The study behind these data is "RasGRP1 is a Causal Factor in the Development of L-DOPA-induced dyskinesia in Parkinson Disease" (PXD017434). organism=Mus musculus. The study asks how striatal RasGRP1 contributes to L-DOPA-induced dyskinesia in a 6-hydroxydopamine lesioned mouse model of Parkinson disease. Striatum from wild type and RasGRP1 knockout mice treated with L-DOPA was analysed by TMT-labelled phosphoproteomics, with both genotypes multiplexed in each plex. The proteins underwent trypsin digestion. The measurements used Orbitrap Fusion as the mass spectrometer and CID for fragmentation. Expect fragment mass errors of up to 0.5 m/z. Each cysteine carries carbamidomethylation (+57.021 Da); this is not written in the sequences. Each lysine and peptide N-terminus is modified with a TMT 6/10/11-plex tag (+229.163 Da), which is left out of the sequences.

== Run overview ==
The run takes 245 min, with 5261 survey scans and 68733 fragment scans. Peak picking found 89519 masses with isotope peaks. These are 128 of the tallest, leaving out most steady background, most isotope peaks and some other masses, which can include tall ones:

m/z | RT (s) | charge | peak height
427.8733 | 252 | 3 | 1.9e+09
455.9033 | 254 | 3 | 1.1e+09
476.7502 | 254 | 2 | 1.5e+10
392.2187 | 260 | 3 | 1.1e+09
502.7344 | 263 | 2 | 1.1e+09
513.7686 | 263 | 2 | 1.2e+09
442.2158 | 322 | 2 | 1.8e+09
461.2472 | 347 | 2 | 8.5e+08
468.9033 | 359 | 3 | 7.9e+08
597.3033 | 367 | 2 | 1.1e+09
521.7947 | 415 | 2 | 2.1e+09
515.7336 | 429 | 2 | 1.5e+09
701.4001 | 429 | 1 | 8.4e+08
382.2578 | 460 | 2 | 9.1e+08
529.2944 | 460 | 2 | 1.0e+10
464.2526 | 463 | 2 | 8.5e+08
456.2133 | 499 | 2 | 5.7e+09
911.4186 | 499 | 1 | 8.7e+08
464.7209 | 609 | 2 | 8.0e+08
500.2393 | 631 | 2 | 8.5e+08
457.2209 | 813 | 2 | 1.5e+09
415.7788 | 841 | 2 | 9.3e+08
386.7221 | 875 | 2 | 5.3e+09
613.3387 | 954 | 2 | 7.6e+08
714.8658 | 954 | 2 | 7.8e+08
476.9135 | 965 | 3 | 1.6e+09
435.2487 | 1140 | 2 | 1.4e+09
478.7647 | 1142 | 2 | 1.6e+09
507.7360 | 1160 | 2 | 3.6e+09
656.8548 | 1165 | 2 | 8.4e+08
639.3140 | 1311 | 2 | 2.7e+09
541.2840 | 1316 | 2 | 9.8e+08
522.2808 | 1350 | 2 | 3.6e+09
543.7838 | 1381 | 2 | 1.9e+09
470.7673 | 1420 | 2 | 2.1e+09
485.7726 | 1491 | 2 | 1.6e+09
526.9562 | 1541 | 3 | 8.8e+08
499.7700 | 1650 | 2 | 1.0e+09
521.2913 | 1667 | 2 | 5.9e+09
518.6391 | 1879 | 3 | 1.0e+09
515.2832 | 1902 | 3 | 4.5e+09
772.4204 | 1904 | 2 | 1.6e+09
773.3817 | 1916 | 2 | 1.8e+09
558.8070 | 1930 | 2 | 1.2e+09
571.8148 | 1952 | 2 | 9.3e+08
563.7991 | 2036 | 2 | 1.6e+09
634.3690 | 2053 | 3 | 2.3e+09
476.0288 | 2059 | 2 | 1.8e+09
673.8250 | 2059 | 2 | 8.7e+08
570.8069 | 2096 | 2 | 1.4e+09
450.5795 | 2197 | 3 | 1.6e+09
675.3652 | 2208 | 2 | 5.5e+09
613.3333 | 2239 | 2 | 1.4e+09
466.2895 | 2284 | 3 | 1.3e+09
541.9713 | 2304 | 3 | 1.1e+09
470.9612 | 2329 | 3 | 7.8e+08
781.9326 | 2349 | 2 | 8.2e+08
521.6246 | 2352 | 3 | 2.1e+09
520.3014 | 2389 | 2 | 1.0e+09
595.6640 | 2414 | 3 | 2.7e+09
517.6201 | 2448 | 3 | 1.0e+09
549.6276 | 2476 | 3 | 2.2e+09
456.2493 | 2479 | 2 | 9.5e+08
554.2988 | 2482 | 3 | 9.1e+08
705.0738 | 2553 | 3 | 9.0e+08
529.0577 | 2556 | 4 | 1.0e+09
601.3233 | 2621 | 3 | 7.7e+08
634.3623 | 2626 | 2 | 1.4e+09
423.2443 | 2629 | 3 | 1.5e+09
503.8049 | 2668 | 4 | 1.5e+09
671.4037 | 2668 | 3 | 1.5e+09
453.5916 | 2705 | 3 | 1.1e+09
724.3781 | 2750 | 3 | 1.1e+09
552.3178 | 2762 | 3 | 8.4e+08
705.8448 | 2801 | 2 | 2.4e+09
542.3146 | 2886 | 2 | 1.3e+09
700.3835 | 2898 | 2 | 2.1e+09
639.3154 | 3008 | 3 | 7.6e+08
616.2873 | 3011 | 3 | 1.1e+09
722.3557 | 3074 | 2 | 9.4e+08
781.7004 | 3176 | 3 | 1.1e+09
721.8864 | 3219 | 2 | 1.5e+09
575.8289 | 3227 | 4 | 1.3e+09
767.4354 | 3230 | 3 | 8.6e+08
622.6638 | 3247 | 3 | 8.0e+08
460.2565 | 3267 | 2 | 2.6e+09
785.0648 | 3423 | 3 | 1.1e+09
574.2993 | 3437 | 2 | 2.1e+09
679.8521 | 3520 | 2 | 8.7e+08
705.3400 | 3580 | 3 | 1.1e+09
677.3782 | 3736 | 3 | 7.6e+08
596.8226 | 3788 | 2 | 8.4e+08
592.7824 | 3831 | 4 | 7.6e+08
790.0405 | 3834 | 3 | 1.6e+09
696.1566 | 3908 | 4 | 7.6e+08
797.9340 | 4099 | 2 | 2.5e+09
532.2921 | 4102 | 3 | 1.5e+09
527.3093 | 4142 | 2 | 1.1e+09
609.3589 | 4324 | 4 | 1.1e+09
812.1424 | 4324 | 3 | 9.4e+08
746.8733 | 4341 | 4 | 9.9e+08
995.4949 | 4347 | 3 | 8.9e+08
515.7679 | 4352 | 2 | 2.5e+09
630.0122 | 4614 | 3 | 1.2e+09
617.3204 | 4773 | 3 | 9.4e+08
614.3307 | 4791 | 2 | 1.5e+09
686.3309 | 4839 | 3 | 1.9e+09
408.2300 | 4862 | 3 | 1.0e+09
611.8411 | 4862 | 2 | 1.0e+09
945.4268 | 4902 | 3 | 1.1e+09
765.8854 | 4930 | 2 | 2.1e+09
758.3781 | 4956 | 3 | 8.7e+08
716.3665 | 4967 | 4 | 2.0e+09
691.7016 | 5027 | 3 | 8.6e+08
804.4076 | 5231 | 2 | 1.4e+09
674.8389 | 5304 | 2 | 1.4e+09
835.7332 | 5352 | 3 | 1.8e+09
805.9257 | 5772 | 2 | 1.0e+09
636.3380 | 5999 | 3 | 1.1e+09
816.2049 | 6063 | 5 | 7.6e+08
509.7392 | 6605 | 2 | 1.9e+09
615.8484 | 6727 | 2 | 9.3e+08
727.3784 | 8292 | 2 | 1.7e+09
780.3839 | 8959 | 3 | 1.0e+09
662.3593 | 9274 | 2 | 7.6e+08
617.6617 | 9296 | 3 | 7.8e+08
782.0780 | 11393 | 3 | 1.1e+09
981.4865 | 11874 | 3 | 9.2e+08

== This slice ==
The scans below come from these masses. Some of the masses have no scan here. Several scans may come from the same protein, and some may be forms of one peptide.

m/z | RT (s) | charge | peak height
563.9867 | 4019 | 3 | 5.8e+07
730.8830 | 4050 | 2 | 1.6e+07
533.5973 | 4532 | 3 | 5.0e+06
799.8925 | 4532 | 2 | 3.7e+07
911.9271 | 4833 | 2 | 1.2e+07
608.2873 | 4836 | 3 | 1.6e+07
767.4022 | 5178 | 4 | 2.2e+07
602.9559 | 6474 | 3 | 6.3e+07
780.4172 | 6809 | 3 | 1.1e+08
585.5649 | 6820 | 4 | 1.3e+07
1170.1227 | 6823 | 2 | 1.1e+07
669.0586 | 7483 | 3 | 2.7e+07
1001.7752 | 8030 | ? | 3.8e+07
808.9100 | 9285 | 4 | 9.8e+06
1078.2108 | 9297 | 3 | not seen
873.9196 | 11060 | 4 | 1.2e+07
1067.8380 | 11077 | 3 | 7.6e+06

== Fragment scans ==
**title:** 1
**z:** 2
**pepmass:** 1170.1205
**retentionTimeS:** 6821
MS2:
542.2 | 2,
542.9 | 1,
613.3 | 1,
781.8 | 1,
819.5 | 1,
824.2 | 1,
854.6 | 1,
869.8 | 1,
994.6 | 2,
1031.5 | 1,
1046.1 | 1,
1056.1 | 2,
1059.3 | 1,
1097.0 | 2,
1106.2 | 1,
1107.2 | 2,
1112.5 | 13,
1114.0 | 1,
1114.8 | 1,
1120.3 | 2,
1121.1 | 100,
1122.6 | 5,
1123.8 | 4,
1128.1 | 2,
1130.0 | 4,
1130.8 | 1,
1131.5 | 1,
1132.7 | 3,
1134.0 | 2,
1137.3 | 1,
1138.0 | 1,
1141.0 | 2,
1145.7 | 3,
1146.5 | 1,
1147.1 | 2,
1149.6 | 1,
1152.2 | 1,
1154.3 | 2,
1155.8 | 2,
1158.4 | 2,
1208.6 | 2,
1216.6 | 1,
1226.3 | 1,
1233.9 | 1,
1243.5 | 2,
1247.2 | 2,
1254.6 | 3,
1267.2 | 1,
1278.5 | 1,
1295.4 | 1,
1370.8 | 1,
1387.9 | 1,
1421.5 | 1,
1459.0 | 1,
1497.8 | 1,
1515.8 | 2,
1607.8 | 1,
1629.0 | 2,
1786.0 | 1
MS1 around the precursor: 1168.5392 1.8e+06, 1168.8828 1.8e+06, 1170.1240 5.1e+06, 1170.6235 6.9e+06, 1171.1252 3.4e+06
Potential peptides:
1) RSS(+79.97)AIGIENIQEVQEK, probability 0.45
2) RS(+79.97)SAIGIENIQEVQEK, probability 0.45
Same sequence; the site is what is uncertain.
Source protein: Rap1 GTPase-activating protein 1 (Rap1gap, A2ALS5)
Peak identities (top candidate):
m/z 1121.1: parent-H3PO4^2+

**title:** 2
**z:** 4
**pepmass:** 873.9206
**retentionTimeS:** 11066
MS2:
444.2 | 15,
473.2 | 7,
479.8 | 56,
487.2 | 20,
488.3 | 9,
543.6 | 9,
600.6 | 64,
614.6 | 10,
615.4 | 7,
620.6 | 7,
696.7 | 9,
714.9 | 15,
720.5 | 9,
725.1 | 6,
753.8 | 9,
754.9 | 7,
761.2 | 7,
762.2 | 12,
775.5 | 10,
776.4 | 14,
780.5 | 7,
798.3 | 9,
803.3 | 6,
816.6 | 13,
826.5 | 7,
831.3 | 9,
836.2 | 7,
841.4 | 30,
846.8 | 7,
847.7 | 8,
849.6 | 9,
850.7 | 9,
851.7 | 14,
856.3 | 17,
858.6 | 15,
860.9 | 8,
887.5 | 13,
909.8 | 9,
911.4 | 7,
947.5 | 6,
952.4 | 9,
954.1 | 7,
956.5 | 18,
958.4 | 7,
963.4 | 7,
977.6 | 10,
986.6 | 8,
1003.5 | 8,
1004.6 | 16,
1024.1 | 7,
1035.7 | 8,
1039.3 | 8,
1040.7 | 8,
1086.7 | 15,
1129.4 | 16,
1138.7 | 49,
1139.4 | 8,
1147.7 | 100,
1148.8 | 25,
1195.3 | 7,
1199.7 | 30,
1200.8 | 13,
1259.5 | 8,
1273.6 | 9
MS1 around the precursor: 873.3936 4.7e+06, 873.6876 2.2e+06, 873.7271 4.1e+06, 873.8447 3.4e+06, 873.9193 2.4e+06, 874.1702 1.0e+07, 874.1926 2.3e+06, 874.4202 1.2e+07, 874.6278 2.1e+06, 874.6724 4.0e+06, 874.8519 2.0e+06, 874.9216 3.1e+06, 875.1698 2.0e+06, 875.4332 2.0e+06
Potential peptides:
1) TVAISDAAQLPQDYCTTPGGTLFSTT(+79.97)PGGTR, probability 0.65
2) TVAISDAAQLPQDYCTTPGGTLFST(+79.97)TPGGTR, probability 0.10
3) TVAISDAAQLPQDYCTTPGGTLFS(+79.97)TTPGGTR, probability 0.10
4) something unlisted, probability 0.15
Same sequence; the site is what is uncertain.
Source protein: Eukaryotic translation initiation factor 4E-binding protein 2 (Eif4ebp2, P70445)
Peak identities (top candidate):
m/z 487.2: y5
m/z 856.3: y8
m/z 1003.5: y9
m/z 714.9: y14^2+
m/z 977.6: y18^2+
m/z 1147.7: y21^2+
m/z 614.6: b4
m/z 816.6: b6
m/z 887.5: b7
m/z 479.8: b8^2+
m/z 1086.7: b9
m/z 1199.7: b10
m/z 600.6: b10^2+
m/z 1138.7: b20^2+
m/z 1024.1: b17-H2O^2+
m/z 473.2: a3
m/z 849.6: parent-H3PO4^4+
m/z 488.3: y5 isotope
m/z 1200.8: b10 isotope

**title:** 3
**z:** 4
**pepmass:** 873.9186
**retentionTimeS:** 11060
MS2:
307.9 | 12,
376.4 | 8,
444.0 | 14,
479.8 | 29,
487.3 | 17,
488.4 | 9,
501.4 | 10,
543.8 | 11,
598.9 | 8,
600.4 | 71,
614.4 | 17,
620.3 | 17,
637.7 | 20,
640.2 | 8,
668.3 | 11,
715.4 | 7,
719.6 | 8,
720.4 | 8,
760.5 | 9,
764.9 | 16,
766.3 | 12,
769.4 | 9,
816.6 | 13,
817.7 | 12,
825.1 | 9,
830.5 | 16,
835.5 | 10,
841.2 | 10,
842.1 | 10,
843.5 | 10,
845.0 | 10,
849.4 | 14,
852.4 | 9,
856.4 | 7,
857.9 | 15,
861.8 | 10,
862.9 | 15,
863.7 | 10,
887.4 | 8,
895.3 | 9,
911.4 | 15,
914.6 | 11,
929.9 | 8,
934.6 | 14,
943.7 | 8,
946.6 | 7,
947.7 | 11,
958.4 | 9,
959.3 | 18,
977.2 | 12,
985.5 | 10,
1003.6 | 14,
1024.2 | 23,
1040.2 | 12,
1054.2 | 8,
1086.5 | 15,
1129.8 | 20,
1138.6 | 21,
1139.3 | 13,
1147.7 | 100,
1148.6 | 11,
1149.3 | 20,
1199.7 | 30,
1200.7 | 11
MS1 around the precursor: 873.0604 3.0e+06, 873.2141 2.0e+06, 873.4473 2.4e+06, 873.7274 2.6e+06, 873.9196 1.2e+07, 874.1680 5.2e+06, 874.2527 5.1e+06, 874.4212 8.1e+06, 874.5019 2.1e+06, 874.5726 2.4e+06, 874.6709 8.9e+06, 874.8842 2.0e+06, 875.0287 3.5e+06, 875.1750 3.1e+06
Potential peptides:
1) TVAISDAAQLPQDYCTTPGGTLFSTT(+79.97)PGGTR, probability 0.95
Source protein: Eukaryotic translation initiation factor 4E-binding protein 2 (Eif4ebp2, P70445)
Peak identities:
m/z 487.3: y5
m/z 668.3: y6
m/z 769.4: y7
m/z 856.4: y8
m/z 1147.7: y21^2+
m/z 501.4: b3
m/z 614.4: b4
m/z 1086.5: b9
m/z 1199.7: b10
m/z 600.4: b10^2+
m/z 1024.2: b17-H2O^2+
m/z 1138.6: b20^2+ or y21-H2O^2+
m/z 849.4: parent-H3PO4^4+
m/z 1200.7: b10 isotope

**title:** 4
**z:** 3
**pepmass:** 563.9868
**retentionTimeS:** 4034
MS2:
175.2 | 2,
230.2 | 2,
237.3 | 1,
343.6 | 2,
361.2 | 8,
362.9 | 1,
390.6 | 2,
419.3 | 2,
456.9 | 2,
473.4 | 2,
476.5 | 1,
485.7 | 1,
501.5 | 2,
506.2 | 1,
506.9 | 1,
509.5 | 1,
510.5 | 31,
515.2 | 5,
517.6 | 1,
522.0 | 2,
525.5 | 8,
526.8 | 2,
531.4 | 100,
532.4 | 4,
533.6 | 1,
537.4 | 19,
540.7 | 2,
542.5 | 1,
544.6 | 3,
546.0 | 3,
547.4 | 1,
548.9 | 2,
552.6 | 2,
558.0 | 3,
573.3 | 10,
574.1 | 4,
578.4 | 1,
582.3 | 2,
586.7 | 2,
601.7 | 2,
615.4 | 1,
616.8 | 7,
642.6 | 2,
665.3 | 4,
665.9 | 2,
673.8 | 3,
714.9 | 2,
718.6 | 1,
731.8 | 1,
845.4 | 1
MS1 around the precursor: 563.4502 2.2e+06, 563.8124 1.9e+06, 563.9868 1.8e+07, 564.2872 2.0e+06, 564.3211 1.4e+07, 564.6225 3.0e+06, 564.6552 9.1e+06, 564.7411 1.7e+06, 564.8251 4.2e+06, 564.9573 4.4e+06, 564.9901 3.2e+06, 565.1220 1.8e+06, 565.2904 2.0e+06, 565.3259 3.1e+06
Potential peptides:
1) QACMLIRNLVSR, probability 0.65
2) something unlisted, probability 0.35
Source protein: Armadillo repeat-containing protein 6 (Armc6, Q8BNU0), if the peptide is right
Peak identities:
m/z 361.2: y3
m/z 665.3: b9^2+

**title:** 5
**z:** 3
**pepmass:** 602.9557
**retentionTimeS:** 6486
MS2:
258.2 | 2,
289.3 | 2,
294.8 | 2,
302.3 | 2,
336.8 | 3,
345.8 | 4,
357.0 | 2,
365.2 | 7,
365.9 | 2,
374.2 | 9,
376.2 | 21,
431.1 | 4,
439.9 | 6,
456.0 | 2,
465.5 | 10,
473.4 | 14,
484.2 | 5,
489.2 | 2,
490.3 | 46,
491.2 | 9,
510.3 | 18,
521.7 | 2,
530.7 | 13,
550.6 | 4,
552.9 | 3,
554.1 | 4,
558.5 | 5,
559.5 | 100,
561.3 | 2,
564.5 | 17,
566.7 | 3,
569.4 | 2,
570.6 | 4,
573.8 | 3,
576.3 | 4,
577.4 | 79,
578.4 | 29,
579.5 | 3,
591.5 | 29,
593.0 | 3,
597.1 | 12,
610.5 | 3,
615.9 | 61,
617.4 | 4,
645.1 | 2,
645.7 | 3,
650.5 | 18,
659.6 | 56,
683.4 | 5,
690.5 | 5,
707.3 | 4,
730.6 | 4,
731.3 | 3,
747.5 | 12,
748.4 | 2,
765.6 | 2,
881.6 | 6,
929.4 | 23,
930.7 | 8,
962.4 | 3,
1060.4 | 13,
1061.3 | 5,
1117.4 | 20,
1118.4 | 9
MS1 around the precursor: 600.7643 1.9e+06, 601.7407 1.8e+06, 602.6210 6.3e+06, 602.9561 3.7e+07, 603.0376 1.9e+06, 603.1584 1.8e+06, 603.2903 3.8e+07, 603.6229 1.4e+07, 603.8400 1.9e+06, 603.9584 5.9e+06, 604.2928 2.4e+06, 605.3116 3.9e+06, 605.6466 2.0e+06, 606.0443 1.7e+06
Potential peptides:
1) SQS(+79.97)MDAMGLSNK, probability 0.70
2) S(+79.97)QSMDAMGLSNK, probability 0.30
Same sequence; the site is what is uncertain.
Source protein: Rap1 GTPase-activating protein 1 (Rap1gap, A2ALS5)
Peak identities (top candidate):
m/z 376.2: y1
m/z 490.3: y2
m/z 577.4: y3
m/z 690.5: y4
m/z 345.8: y4^2+
m/z 747.5: y5
m/z 374.2: y5^2+
m/z 439.9: y6^2+
m/z 929.4: b6
m/z 465.5: b6^2+
m/z 1060.4: b7
m/z 530.7: b7^2+
m/z 1117.4: b8
m/z 559.5: b8^2+
m/z 615.9: b9^2+
m/z 659.6: b10^2+
m/z 962.4: b7-H3PO4
m/z 521.7: b7-H2O^2+
m/z 510.3: b8-H3PO4^2+
m/z 610.5: b10-H3PO4^2+
m/z 650.5: b10-H2O^2+
m/z 707.3: b11-H2O^2+
m/z 597.1: parent-H2O^3+
m/z 491.2: y2 isotope
m/z 578.4: y3 isotope
m/z 748.4: y5 isotope
m/z 1061.3: b7 isotope
m/z 1118.4: b8 isotope

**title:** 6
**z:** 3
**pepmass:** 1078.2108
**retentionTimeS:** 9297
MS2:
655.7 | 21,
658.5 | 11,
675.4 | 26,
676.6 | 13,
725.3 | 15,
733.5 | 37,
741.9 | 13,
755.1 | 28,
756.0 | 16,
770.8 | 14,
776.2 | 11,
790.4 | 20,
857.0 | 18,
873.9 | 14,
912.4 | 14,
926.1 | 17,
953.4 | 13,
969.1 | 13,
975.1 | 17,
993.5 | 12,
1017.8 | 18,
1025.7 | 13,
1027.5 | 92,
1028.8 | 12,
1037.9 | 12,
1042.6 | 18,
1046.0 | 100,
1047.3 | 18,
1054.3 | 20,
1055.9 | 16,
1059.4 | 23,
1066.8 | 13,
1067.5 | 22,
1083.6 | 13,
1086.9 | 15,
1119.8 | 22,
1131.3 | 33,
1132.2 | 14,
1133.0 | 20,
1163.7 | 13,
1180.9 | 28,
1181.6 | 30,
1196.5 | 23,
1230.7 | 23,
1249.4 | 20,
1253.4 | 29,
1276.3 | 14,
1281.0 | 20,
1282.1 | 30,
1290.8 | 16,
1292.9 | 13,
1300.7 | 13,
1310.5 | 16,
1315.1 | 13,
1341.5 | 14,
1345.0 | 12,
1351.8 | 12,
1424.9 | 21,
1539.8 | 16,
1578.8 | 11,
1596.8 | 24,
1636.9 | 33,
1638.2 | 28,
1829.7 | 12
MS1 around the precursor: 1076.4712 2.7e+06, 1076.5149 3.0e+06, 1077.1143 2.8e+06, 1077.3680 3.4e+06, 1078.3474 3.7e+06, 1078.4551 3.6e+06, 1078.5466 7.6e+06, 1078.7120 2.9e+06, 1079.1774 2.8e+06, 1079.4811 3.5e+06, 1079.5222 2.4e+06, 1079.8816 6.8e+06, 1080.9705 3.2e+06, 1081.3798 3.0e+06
Potential peptides:
1) WIEGTNHEISSLPETEPLQS(+79.97)PTTK, probability 0.95
Source protein: Rap1 GTPase-activating protein 1 (Rap1gap, A2ALS5)
Peak identities:
m/z 675.4: y4
m/z 1539.8: y11
m/z 1636.9: y12
m/z 1067.5: b7
m/z 1196.5: b8
m/z 1596.8: b12
m/z 1027.5: b16^2+
m/z 733.5: b11-H2O^2+
m/z 1578.8: b12-H2O
m/z 1230.7: b20-H3PO4^2+
m/z 912.4: b6-H2O or b14^2+
m/z 1083.6: y7 or y17^2+
m/z 1046.0: parent-H3PO4^3+
m/z 676.6: y4 isotope

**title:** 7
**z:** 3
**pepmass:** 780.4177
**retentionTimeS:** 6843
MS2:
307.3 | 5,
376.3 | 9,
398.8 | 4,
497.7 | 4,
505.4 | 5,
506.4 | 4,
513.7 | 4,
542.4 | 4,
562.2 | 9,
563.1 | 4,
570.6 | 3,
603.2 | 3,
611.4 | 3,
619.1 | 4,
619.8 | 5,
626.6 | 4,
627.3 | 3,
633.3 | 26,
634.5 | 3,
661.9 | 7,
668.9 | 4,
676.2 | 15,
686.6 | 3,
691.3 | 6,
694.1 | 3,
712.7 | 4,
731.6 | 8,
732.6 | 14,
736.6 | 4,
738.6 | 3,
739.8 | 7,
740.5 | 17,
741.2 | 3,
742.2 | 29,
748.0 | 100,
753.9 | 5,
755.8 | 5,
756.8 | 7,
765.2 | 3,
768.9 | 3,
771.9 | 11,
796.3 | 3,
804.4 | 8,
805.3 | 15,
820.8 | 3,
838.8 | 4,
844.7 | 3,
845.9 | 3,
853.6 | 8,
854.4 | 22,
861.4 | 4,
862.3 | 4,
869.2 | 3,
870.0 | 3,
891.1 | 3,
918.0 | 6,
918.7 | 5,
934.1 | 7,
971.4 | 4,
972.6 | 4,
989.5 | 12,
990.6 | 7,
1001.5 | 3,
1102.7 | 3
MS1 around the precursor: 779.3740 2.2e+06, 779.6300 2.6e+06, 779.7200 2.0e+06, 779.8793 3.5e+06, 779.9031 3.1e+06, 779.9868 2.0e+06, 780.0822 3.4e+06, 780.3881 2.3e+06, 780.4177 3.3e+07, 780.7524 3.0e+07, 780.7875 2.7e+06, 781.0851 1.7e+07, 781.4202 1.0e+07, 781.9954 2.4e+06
Potential peptides:
1) RSS(+79.97)AIGIENIQEVQEK, probability 0.55
2) RS(+79.97)SAIGIENIQEVQEK, probability 0.40
Same sequence; the site is what is uncertain.
Source protein: Rap1 GTPase-activating protein 1 (Rap1gap, A2ALS5)
Peak identities (top candidate):
m/z 376.3: y1
m/z 505.4: y2
m/z 633.3: y3
m/z 732.6: y4
m/z 861.4: y5
m/z 989.5: y6
m/z 1102.7: y7
m/z 562.2: b8^2+
m/z 676.2: b10^2+
m/z 854.4: b13^2+
m/z 542.4: b3-H3PO4
m/z 307.3: b4-H3PO4^2+
m/z 570.6: b9-H3PO4^2+
m/z 805.3: b13-H3PO4^2+
m/z 869.2: b14-H3PO4^2+
m/z 748.0: parent-H3PO4^3+
m/z 990.6: y6 isotope

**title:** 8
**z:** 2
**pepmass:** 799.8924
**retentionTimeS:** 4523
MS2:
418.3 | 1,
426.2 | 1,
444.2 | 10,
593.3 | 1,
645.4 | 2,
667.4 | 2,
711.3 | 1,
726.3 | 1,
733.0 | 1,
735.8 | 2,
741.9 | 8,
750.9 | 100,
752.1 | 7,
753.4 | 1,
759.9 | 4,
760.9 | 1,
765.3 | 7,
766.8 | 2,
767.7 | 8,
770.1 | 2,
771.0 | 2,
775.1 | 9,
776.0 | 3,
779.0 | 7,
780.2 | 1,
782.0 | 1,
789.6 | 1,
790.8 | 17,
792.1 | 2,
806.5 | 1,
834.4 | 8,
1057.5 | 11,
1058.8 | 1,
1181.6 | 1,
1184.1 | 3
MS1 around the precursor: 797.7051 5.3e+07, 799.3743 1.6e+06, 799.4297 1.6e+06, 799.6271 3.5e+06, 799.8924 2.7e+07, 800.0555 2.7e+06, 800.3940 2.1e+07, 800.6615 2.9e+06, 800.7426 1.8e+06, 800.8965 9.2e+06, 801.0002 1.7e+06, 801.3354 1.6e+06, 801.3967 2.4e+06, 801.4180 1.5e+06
Potential peptides:
1) TSPYGVPGS(+79.97)PATR, probability 0.90
Source protein: Potassium/sodium hyperpolarization-activated cyclic nucleotide-gated channel 2 (Hcn2, O88703)
Peak identities:
m/z 444.2: y4
m/z 765.3: y7
m/z 834.4: b6
m/z 667.4: y7-H3PO4
m/z 1057.5: b9-H3PO4
m/z 750.9: parent-H3PO4^2+
m/z 790.8: parent-H2O^2+

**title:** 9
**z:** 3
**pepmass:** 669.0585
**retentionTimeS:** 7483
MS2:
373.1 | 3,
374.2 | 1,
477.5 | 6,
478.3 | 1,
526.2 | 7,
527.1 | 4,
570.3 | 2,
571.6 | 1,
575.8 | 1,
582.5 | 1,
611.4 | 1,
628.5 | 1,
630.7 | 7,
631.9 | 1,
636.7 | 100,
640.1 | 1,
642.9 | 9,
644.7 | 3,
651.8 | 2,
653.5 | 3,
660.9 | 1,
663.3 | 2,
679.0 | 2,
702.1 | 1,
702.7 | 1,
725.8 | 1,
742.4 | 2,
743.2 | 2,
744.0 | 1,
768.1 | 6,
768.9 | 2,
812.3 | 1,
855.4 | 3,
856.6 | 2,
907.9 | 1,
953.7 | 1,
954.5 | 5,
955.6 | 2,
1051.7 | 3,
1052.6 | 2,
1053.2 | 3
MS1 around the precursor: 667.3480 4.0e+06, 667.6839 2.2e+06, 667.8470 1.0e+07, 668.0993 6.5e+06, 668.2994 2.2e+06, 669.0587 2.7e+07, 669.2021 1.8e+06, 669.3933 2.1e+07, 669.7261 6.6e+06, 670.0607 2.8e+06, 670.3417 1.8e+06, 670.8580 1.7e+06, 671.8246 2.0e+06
Potential peptides:
1) AAGISLIVPGKS(+79.97)PTR, probability 0.85
2) something unlisted, probability 0.15
Source protein: Rap1 GTPase-activating protein 1 (Rap1gap, A2ALS5)
Peak identities:
m/z 373.1: y3
m/z 855.4: b7
m/z 477.5: y7-H3PO4^2+
m/z 768.9: y13-H3PO4^2+
m/z 768.1: b12-H3PO4^2+
m/z 636.7: parent-H3PO4^3+
m/z 663.3: parent-H2O^3+
m/z 374.2: y3 isotope

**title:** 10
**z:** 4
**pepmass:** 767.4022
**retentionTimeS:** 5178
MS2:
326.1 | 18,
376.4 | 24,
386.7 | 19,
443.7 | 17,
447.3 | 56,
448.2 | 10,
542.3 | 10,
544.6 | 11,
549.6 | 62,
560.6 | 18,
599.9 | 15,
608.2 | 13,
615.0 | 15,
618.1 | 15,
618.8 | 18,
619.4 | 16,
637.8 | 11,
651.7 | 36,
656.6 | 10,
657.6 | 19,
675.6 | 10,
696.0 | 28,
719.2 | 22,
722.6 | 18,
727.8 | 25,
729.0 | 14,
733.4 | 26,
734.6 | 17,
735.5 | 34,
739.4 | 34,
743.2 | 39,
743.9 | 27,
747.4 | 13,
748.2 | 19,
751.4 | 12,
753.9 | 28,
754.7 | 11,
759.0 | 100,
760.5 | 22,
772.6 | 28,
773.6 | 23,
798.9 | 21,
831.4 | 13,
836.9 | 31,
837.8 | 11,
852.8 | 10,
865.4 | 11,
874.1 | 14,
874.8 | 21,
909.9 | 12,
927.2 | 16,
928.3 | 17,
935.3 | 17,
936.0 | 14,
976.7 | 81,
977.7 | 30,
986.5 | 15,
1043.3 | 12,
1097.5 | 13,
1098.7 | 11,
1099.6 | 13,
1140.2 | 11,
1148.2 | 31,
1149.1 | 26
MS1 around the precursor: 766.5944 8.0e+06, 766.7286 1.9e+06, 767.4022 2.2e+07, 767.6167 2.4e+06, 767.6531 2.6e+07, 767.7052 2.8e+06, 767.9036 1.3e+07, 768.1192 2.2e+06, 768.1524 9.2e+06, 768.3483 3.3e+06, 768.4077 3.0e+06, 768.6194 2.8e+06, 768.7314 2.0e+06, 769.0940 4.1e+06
Potential peptides:
1) KPNTVSTSHSGS(+79.97)FTPNNPDLAK, probability 0.25
2) KPNTVSTSHS(+79.97)GSFTPNNPDLAK, probability 0.25
3) KPNTVSTSHSGSFT(+79.97)PNNPDLAK, probability 0.20
4) KPNTVSTS(+79.97)HSGSFTPNNPDLAK, probability 0.10
5) something unlisted, probability 0.20
Same sequence; the site is what is uncertain.
Source protein: Rap1 GTPase-activating protein 1 (Rap1gap, A2ALS5), if the peptide is right
Peak identities (top candidate):
m/z 376.4: y1
m/z 447.3: y2
m/z 560.6: y3
m/z 675.6: y4
m/z 772.6: y5
m/z 549.6: y8^2+
m/z 935.3: b13^2+
m/z 1148.2: b17^2+
m/z 836.9: b19^3+
m/z 976.7: b14-H2O^2+
m/z 656.6: a2
m/z 743.2: parent-H3PO4^4+
m/z 448.2: y2 isotope

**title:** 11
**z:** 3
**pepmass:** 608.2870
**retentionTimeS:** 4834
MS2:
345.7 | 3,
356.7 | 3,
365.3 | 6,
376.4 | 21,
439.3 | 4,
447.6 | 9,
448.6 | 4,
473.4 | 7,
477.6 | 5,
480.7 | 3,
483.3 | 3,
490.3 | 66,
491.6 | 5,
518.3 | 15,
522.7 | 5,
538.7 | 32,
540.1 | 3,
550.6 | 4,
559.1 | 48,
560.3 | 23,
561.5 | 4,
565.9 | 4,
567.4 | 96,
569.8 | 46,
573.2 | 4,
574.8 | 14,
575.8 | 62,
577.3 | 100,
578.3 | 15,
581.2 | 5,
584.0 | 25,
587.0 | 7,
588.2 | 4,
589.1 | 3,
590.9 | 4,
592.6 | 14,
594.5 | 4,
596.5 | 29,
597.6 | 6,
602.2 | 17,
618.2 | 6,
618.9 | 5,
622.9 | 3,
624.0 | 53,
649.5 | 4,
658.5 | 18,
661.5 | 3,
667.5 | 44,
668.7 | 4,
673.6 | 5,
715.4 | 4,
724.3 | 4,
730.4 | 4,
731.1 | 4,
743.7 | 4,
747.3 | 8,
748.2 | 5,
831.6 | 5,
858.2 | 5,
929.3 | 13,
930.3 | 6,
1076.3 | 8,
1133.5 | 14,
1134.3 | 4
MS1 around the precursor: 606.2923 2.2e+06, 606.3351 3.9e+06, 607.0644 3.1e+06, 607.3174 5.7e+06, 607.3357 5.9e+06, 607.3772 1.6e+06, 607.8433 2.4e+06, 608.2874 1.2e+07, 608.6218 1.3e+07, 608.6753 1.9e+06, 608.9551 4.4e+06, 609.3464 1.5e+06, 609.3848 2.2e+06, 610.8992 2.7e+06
Potential peptides:
1) SQS(+79.97)MDAM(+15.99)GLSNK, probability 0.60
2) S(+79.97)QSMDAM(+15.99)GLSNK, probability 0.40
Same sequence; the site is what is uncertain.
Source protein: Rap1 GTPase-activating protein 1 (Rap1gap, A2ALS5)
Peak identities (top candidate):
m/z 376.4: y1
m/z 490.3: y2
m/z 577.3: y3
m/z 747.3: y5
m/z 447.6: y6^2+
m/z 483.3: y7^2+
m/z 858.2: b5
m/z 929.3: b6
m/z 1076.3: b7
m/z 538.7: b7^2+
m/z 1133.5: b8
m/z 567.4: b8^2+
m/z 624.0: b9^2+
m/z 667.5: b10^2+
m/z 724.3: b11^2+
m/z 518.3: b8-H3PO4^2+
m/z 574.8: b9-H3PO4^2+
m/z 658.5: b10-H2O^2+
m/z 575.8: parent-H3PO4^3+
m/z 602.2: parent-H2O^3+
m/z 578.3: y3 isotope
m/z 930.3: b6 isotope
m/z 1134.3: b8 isotope

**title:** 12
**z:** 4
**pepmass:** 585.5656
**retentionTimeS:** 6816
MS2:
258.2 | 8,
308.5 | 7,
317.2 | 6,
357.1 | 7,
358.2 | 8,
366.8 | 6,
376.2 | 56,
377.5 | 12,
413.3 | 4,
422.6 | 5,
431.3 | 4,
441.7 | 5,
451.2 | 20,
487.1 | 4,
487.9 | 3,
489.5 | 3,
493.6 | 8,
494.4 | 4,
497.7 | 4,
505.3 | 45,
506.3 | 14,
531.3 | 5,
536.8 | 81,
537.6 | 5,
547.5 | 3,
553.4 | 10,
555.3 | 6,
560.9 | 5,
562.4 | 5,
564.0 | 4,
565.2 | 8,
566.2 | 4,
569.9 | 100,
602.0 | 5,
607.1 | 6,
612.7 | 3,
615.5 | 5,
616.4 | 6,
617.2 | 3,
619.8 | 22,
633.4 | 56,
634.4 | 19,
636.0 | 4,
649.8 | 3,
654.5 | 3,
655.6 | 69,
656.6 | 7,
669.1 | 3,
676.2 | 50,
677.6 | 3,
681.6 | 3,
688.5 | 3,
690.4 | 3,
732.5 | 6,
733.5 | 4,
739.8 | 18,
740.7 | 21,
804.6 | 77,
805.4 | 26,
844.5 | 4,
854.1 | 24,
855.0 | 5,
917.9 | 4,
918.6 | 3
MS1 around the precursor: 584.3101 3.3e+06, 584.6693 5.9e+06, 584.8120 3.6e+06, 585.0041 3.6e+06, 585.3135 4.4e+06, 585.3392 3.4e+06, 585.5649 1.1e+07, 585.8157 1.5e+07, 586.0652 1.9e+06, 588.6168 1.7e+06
Potential peptides:
1) RSS(+79.97)AIGIENIQEVQEK, probability 0.65
2) RS(+79.97)SAIGIENIQEVQEK, probability 0.30
Same sequence; the site is what is uncertain.
Source protein: Rap1 GTPase-activating protein 1 (Rap1gap, A2ALS5)
Peak identities (top candidate):
m/z 376.2: y1
m/z 505.3: y2
m/z 633.4: y3
m/z 732.5: y4
m/z 619.8: b9^2+
m/z 676.2: b10^2+
m/z 739.8: b11^2+
m/z 804.6: b12^2+
m/z 854.1: b13^2+
m/z 553.4: b8-H2O^2+
m/z 506.3: y2 isotope
m/z 634.4: y3 isotope

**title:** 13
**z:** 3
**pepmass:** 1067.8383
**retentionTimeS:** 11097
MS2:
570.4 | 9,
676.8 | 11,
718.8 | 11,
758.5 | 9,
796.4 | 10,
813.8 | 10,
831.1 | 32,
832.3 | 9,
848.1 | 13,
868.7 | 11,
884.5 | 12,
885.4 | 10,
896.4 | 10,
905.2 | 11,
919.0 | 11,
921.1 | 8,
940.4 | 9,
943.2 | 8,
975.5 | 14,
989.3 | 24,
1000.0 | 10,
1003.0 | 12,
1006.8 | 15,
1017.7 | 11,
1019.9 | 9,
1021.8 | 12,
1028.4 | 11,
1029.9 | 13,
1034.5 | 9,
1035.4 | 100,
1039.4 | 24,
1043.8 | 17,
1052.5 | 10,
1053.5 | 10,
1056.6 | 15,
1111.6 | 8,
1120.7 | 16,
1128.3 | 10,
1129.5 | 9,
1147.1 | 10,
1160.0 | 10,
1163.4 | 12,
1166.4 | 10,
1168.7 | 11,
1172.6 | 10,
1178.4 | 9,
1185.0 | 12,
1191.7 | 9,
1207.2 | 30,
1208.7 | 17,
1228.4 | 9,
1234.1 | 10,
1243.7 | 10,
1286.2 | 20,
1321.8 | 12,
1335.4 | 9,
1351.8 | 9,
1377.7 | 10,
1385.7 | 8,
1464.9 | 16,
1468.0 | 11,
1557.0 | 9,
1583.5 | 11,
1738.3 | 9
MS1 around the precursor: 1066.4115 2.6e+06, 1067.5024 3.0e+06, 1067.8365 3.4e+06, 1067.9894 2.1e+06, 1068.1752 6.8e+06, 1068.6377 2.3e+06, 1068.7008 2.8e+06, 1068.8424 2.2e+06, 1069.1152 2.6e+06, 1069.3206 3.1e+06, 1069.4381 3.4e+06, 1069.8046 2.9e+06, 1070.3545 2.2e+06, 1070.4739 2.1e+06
Potential peptides:
1) RDSFLYSTWLDDS(+79.97)VSTTSGGSSPGLTR, probability 0.25
2) RDSFLYSTWLDDSVS(+79.97)TTSGGSSPGLTR, probability 0.15
3) RDSFLY(+79.97)STWLDDSVSTTSGGSSPGLTR, probability 0.05
4) something unlisted, probability 0.55
Same sequence; the site is what is uncertain.
Source protein: Rap1 GTPase-activating protein 1 (Rap1gap, A2ALS5), if the peptide is right
Peak identities (top candidate):
m/z 831.1: y9
m/z 1207.2: y13
m/z 1052.5: y20^2+
m/z 848.1: b5
m/z 1128.3: y22-H3PO4^2+
m/z 1185.0: y23-H3PO4^2+
m/z 1464.9: b26-H3PO4^2+
m/z 1234.1: y23^2+ or b20-H2O^2+
m/z 1035.4: parent-H3PO4^3+
m/z 832.3: y9 isotope

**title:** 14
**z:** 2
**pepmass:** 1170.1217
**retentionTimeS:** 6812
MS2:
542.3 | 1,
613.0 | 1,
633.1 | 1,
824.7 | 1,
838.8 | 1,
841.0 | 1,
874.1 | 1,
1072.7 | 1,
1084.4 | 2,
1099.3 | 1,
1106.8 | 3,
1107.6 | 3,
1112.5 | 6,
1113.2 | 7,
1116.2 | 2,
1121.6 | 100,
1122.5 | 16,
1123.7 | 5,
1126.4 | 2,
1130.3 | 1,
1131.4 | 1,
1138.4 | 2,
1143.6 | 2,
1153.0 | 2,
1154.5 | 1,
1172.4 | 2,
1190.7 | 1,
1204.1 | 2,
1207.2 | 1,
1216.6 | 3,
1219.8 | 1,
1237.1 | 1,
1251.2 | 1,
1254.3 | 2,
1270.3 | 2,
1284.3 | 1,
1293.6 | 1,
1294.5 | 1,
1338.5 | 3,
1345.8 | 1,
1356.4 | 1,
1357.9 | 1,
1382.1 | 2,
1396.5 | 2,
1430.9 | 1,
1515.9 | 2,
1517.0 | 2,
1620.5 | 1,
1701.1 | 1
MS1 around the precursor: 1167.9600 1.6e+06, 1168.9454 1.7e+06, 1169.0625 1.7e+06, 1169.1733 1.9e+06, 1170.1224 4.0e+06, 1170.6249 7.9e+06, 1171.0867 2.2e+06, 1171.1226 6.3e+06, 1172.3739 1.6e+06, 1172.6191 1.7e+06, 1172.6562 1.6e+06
Potential peptides:
1) RSS(+79.97)AIGIENIQEVQEK, probability 0.50
2) RS(+79.97)SAIGIENIQEVQEK, probability 0.40
Same sequence; the site is what is uncertain.
Source protein: Rap1 GTPase-activating protein 1 (Rap1gap, A2ALS5)
Peak identities (top candidate):
m/z 1216.6: y8
m/z 1123.7: b8
m/z 1106.8: b8-NH3
m/z 1121.6: parent-H3PO4^2+

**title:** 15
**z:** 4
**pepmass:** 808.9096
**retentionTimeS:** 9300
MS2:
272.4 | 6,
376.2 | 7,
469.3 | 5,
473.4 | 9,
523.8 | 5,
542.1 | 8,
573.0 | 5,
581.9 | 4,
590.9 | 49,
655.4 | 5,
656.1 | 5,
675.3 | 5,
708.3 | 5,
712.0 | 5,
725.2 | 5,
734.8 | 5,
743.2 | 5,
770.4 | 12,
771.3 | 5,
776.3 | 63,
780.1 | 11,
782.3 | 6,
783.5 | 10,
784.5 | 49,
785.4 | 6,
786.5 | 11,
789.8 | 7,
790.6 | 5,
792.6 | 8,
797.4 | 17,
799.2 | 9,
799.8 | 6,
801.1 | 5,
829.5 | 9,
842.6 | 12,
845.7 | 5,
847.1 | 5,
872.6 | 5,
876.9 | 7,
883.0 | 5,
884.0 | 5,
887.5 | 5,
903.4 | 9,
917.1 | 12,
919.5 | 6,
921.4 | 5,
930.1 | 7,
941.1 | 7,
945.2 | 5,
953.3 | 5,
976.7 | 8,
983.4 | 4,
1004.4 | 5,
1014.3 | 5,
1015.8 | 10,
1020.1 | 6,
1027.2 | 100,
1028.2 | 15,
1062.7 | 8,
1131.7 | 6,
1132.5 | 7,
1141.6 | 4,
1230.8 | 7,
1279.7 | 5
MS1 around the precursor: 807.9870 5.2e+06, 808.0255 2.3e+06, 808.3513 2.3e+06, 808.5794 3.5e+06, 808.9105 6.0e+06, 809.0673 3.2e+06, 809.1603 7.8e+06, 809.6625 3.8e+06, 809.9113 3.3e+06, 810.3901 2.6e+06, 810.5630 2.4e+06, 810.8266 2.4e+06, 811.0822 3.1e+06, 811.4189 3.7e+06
Potential peptides:
1) WIEGTNHEISSLPETEPLQS(+79.97)PTTK, probability 0.75
2) something unlisted, probability 0.25
Source protein: Rap1 GTPase-activating protein 1 (Rap1gap, A2ALS5), if the peptide is right
Peak identities:
m/z 376.2: y1
m/z 675.3: y4
m/z 842.6: y5
m/z 590.9: y8^2+
m/z 799.2: b12^2+
m/z 1027.2: b16^2+
m/z 872.6: y6-H3PO4
m/z 1230.8: b20-H3PO4^2+
m/z 770.4: y11^2+ or y12-H3PO4^2+
m/z 903.4: b14-NH3^2+ or b14-H2O^2+
m/z 784.5: parent-H3PO4^4+

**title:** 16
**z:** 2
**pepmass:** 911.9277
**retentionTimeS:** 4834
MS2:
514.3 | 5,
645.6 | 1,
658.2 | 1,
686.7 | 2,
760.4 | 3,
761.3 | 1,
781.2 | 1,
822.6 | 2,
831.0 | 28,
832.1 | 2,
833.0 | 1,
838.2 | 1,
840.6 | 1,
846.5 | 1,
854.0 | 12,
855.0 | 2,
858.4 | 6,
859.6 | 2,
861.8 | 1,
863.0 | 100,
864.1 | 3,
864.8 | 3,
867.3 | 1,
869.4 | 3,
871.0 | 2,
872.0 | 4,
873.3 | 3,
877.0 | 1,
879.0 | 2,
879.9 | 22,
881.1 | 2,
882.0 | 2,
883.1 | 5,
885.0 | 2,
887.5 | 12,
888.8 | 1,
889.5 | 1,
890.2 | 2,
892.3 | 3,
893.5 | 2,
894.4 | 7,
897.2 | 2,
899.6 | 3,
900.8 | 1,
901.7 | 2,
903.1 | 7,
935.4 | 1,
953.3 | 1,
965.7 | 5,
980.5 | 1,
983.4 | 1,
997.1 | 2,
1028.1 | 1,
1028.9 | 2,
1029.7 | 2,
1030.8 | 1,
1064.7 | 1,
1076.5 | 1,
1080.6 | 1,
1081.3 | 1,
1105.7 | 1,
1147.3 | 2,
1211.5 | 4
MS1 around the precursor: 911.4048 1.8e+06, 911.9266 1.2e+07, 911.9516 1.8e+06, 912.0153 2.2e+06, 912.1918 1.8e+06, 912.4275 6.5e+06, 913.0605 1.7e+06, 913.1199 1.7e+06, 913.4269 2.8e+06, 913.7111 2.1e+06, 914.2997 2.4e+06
Potential peptides:
1) SQS(+79.97)MDAM(+15.99)GLSNK, probability 0.50
2) S(+79.97)QSMDAM(+15.99)GLSNK, probability 0.40
Same sequence; the site is what is uncertain.
Source protein: Rap1 GTPase-activating protein 1 (Rap1gap, A2ALS5)
Peak identities (top candidate):
m/z 894.4: y6
m/z 965.7: y7
m/z 1211.5: y9
m/z 858.4: b5
m/z 514.3: b3-H3PO4
m/z 760.4: b5-H3PO4
m/z 863.0: parent-H3PO4^2+
m/z 903.1: parent-H2O^2+
m/z 761.3: b5-H3PO4 isotope

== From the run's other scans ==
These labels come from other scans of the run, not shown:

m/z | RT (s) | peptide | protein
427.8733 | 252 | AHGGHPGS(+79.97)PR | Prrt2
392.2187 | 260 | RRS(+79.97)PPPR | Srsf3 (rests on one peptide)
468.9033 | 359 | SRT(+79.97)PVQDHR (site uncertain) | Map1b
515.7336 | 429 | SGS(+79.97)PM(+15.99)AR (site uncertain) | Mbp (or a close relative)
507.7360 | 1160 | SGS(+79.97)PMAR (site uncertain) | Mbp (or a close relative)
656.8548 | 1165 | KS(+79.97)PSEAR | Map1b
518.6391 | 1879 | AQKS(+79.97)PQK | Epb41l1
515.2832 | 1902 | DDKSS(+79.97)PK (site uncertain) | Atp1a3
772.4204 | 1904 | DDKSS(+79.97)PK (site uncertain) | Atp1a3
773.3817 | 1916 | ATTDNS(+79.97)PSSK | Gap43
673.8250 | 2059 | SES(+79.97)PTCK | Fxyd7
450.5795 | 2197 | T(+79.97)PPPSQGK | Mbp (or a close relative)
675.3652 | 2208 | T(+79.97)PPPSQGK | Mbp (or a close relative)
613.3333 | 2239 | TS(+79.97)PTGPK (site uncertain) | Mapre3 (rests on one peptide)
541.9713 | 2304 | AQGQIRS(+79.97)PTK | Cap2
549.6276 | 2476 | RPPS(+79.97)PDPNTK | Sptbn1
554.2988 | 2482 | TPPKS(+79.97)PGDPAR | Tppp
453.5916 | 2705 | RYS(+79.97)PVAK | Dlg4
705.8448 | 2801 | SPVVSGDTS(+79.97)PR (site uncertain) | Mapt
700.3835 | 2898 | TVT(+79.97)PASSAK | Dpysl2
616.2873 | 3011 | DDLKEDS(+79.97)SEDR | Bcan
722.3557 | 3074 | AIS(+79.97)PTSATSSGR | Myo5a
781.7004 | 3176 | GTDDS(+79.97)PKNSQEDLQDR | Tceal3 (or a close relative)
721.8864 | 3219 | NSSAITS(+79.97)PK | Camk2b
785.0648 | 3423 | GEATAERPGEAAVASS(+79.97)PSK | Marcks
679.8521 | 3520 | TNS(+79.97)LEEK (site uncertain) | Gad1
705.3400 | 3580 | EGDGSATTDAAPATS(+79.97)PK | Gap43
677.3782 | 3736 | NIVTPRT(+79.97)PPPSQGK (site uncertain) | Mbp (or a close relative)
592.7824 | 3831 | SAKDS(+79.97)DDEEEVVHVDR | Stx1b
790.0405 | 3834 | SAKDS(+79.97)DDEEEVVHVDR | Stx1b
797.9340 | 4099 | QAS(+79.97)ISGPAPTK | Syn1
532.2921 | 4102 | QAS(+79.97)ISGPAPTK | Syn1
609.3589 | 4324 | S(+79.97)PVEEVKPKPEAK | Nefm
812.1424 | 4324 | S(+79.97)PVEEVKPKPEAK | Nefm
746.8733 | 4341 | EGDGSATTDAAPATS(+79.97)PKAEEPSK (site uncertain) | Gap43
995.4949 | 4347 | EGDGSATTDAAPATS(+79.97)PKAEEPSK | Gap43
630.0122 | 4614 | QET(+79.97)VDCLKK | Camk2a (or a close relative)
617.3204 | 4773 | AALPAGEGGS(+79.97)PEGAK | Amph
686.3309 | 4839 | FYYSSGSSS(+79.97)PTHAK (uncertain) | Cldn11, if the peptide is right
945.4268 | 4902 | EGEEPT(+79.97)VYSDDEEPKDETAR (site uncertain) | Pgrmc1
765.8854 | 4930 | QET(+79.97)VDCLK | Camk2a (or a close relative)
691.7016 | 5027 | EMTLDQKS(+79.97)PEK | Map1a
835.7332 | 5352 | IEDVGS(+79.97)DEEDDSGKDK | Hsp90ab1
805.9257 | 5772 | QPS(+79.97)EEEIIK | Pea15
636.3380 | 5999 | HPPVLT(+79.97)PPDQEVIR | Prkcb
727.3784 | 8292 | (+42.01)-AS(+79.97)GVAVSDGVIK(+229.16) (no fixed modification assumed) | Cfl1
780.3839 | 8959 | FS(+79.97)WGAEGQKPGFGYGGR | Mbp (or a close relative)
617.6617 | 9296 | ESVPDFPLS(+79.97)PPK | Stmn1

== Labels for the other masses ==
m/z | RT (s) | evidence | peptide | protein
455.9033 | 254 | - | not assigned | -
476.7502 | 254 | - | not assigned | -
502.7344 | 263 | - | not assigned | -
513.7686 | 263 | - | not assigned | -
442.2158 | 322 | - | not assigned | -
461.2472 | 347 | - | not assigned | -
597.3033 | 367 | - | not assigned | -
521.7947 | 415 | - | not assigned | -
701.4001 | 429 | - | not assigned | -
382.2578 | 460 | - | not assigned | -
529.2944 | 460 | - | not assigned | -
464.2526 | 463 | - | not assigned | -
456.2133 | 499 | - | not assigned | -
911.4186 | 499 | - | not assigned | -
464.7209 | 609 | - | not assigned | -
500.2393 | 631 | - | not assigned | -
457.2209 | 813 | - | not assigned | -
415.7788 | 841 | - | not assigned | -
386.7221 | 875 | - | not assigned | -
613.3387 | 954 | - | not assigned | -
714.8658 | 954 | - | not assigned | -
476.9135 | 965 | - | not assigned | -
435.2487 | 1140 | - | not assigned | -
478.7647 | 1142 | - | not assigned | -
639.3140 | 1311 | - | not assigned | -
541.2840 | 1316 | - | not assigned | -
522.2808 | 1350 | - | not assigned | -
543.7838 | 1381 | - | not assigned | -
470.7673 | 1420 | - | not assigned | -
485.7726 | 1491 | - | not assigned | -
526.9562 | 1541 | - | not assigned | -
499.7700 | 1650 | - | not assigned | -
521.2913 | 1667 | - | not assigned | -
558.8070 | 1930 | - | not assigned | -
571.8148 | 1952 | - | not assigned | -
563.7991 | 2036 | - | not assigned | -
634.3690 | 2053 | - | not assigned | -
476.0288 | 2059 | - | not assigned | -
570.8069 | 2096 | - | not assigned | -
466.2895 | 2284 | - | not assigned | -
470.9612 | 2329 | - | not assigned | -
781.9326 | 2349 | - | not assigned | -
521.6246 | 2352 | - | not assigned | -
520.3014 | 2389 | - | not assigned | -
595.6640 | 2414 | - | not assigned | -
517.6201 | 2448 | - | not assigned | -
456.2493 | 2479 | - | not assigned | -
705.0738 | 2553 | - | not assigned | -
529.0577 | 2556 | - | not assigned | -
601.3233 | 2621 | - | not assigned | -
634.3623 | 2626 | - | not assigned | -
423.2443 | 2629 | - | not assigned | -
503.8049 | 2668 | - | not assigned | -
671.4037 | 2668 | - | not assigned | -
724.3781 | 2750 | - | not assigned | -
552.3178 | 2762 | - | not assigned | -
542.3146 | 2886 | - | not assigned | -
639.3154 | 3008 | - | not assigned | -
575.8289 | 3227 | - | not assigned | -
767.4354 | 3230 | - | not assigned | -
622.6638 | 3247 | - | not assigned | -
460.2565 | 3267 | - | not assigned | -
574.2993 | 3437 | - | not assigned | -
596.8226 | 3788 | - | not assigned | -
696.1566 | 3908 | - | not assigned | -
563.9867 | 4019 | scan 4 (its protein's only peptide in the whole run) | QACMLIRNLVSR (uncertain) | Armc6, if the peptide is right (rests on one peptide)
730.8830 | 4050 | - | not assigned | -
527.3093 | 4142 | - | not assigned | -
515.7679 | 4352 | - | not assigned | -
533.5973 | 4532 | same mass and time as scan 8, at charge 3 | TSPYGVPGS(+79.97)PATR | Hcn2
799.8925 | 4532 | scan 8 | TSPYGVPGS(+79.97)PATR | Hcn2
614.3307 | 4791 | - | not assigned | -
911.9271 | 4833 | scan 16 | SQS(+79.97)MDAM(+15.99)GLSNK (site uncertain) | Rap1gap
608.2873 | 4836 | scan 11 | SQS(+79.97)MDAM(+15.99)GLSNK (site uncertain) | Rap1gap
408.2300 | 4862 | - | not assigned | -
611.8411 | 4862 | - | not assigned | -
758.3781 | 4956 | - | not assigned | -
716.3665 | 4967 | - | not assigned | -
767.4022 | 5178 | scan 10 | KPNTVSTSHSGS(+79.97)FTPNNPDLAK (only a guess) | Rap1gap, if the peptide is right
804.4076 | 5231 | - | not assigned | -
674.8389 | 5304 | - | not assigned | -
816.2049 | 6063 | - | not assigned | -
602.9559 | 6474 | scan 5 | SQS(+79.97)MDAMGLSNK (site uncertain) | Rap1gap
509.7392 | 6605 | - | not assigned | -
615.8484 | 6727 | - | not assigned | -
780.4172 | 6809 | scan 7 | RSS(+79.97)AIGIENIQEVQEK (site uncertain) | Rap1gap
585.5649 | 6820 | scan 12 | RSS(+79.97)AIGIENIQEVQEK (site uncertain) | Rap1gap
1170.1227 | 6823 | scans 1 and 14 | RSS(+79.97)AIGIENIQEVQEK (site uncertain) | Rap1gap
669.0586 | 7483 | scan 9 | AAGISLIVPGKS(+79.97)PTR | Rap1gap
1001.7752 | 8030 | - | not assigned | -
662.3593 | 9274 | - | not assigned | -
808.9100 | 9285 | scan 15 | WIEGTNHEISSLPETEPLQS(+79.97)PTTK (uncertain) | Rap1gap, if the peptide is right
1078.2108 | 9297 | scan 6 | WIEGTNHEISSLPETEPLQS(+79.97)PTTK | Rap1gap
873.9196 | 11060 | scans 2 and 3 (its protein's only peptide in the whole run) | TVAISDAAQLPQDYCTTPGGTLFSTT(+79.97)PGGTR | Eif4ebp2 (rests on one peptide)
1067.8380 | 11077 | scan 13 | RDSFLYSTWLDDS(+79.97)VSTTSGGSSPGLTR (only a guess) | Rap1gap, if the peptide is right
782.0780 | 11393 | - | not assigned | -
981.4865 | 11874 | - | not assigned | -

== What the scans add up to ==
- Scans 1, 5, 6, 7, 9, 11, 12, 14 and 16: 4 peptides of Rap1 GTPase-activating protein 1 (Rap1gap, A2ALS5). These scans cover residues 55-78, 439-450, 473-487 and 497-512 of its 663 residues. Scans 10, 13 and 15 may belong here too.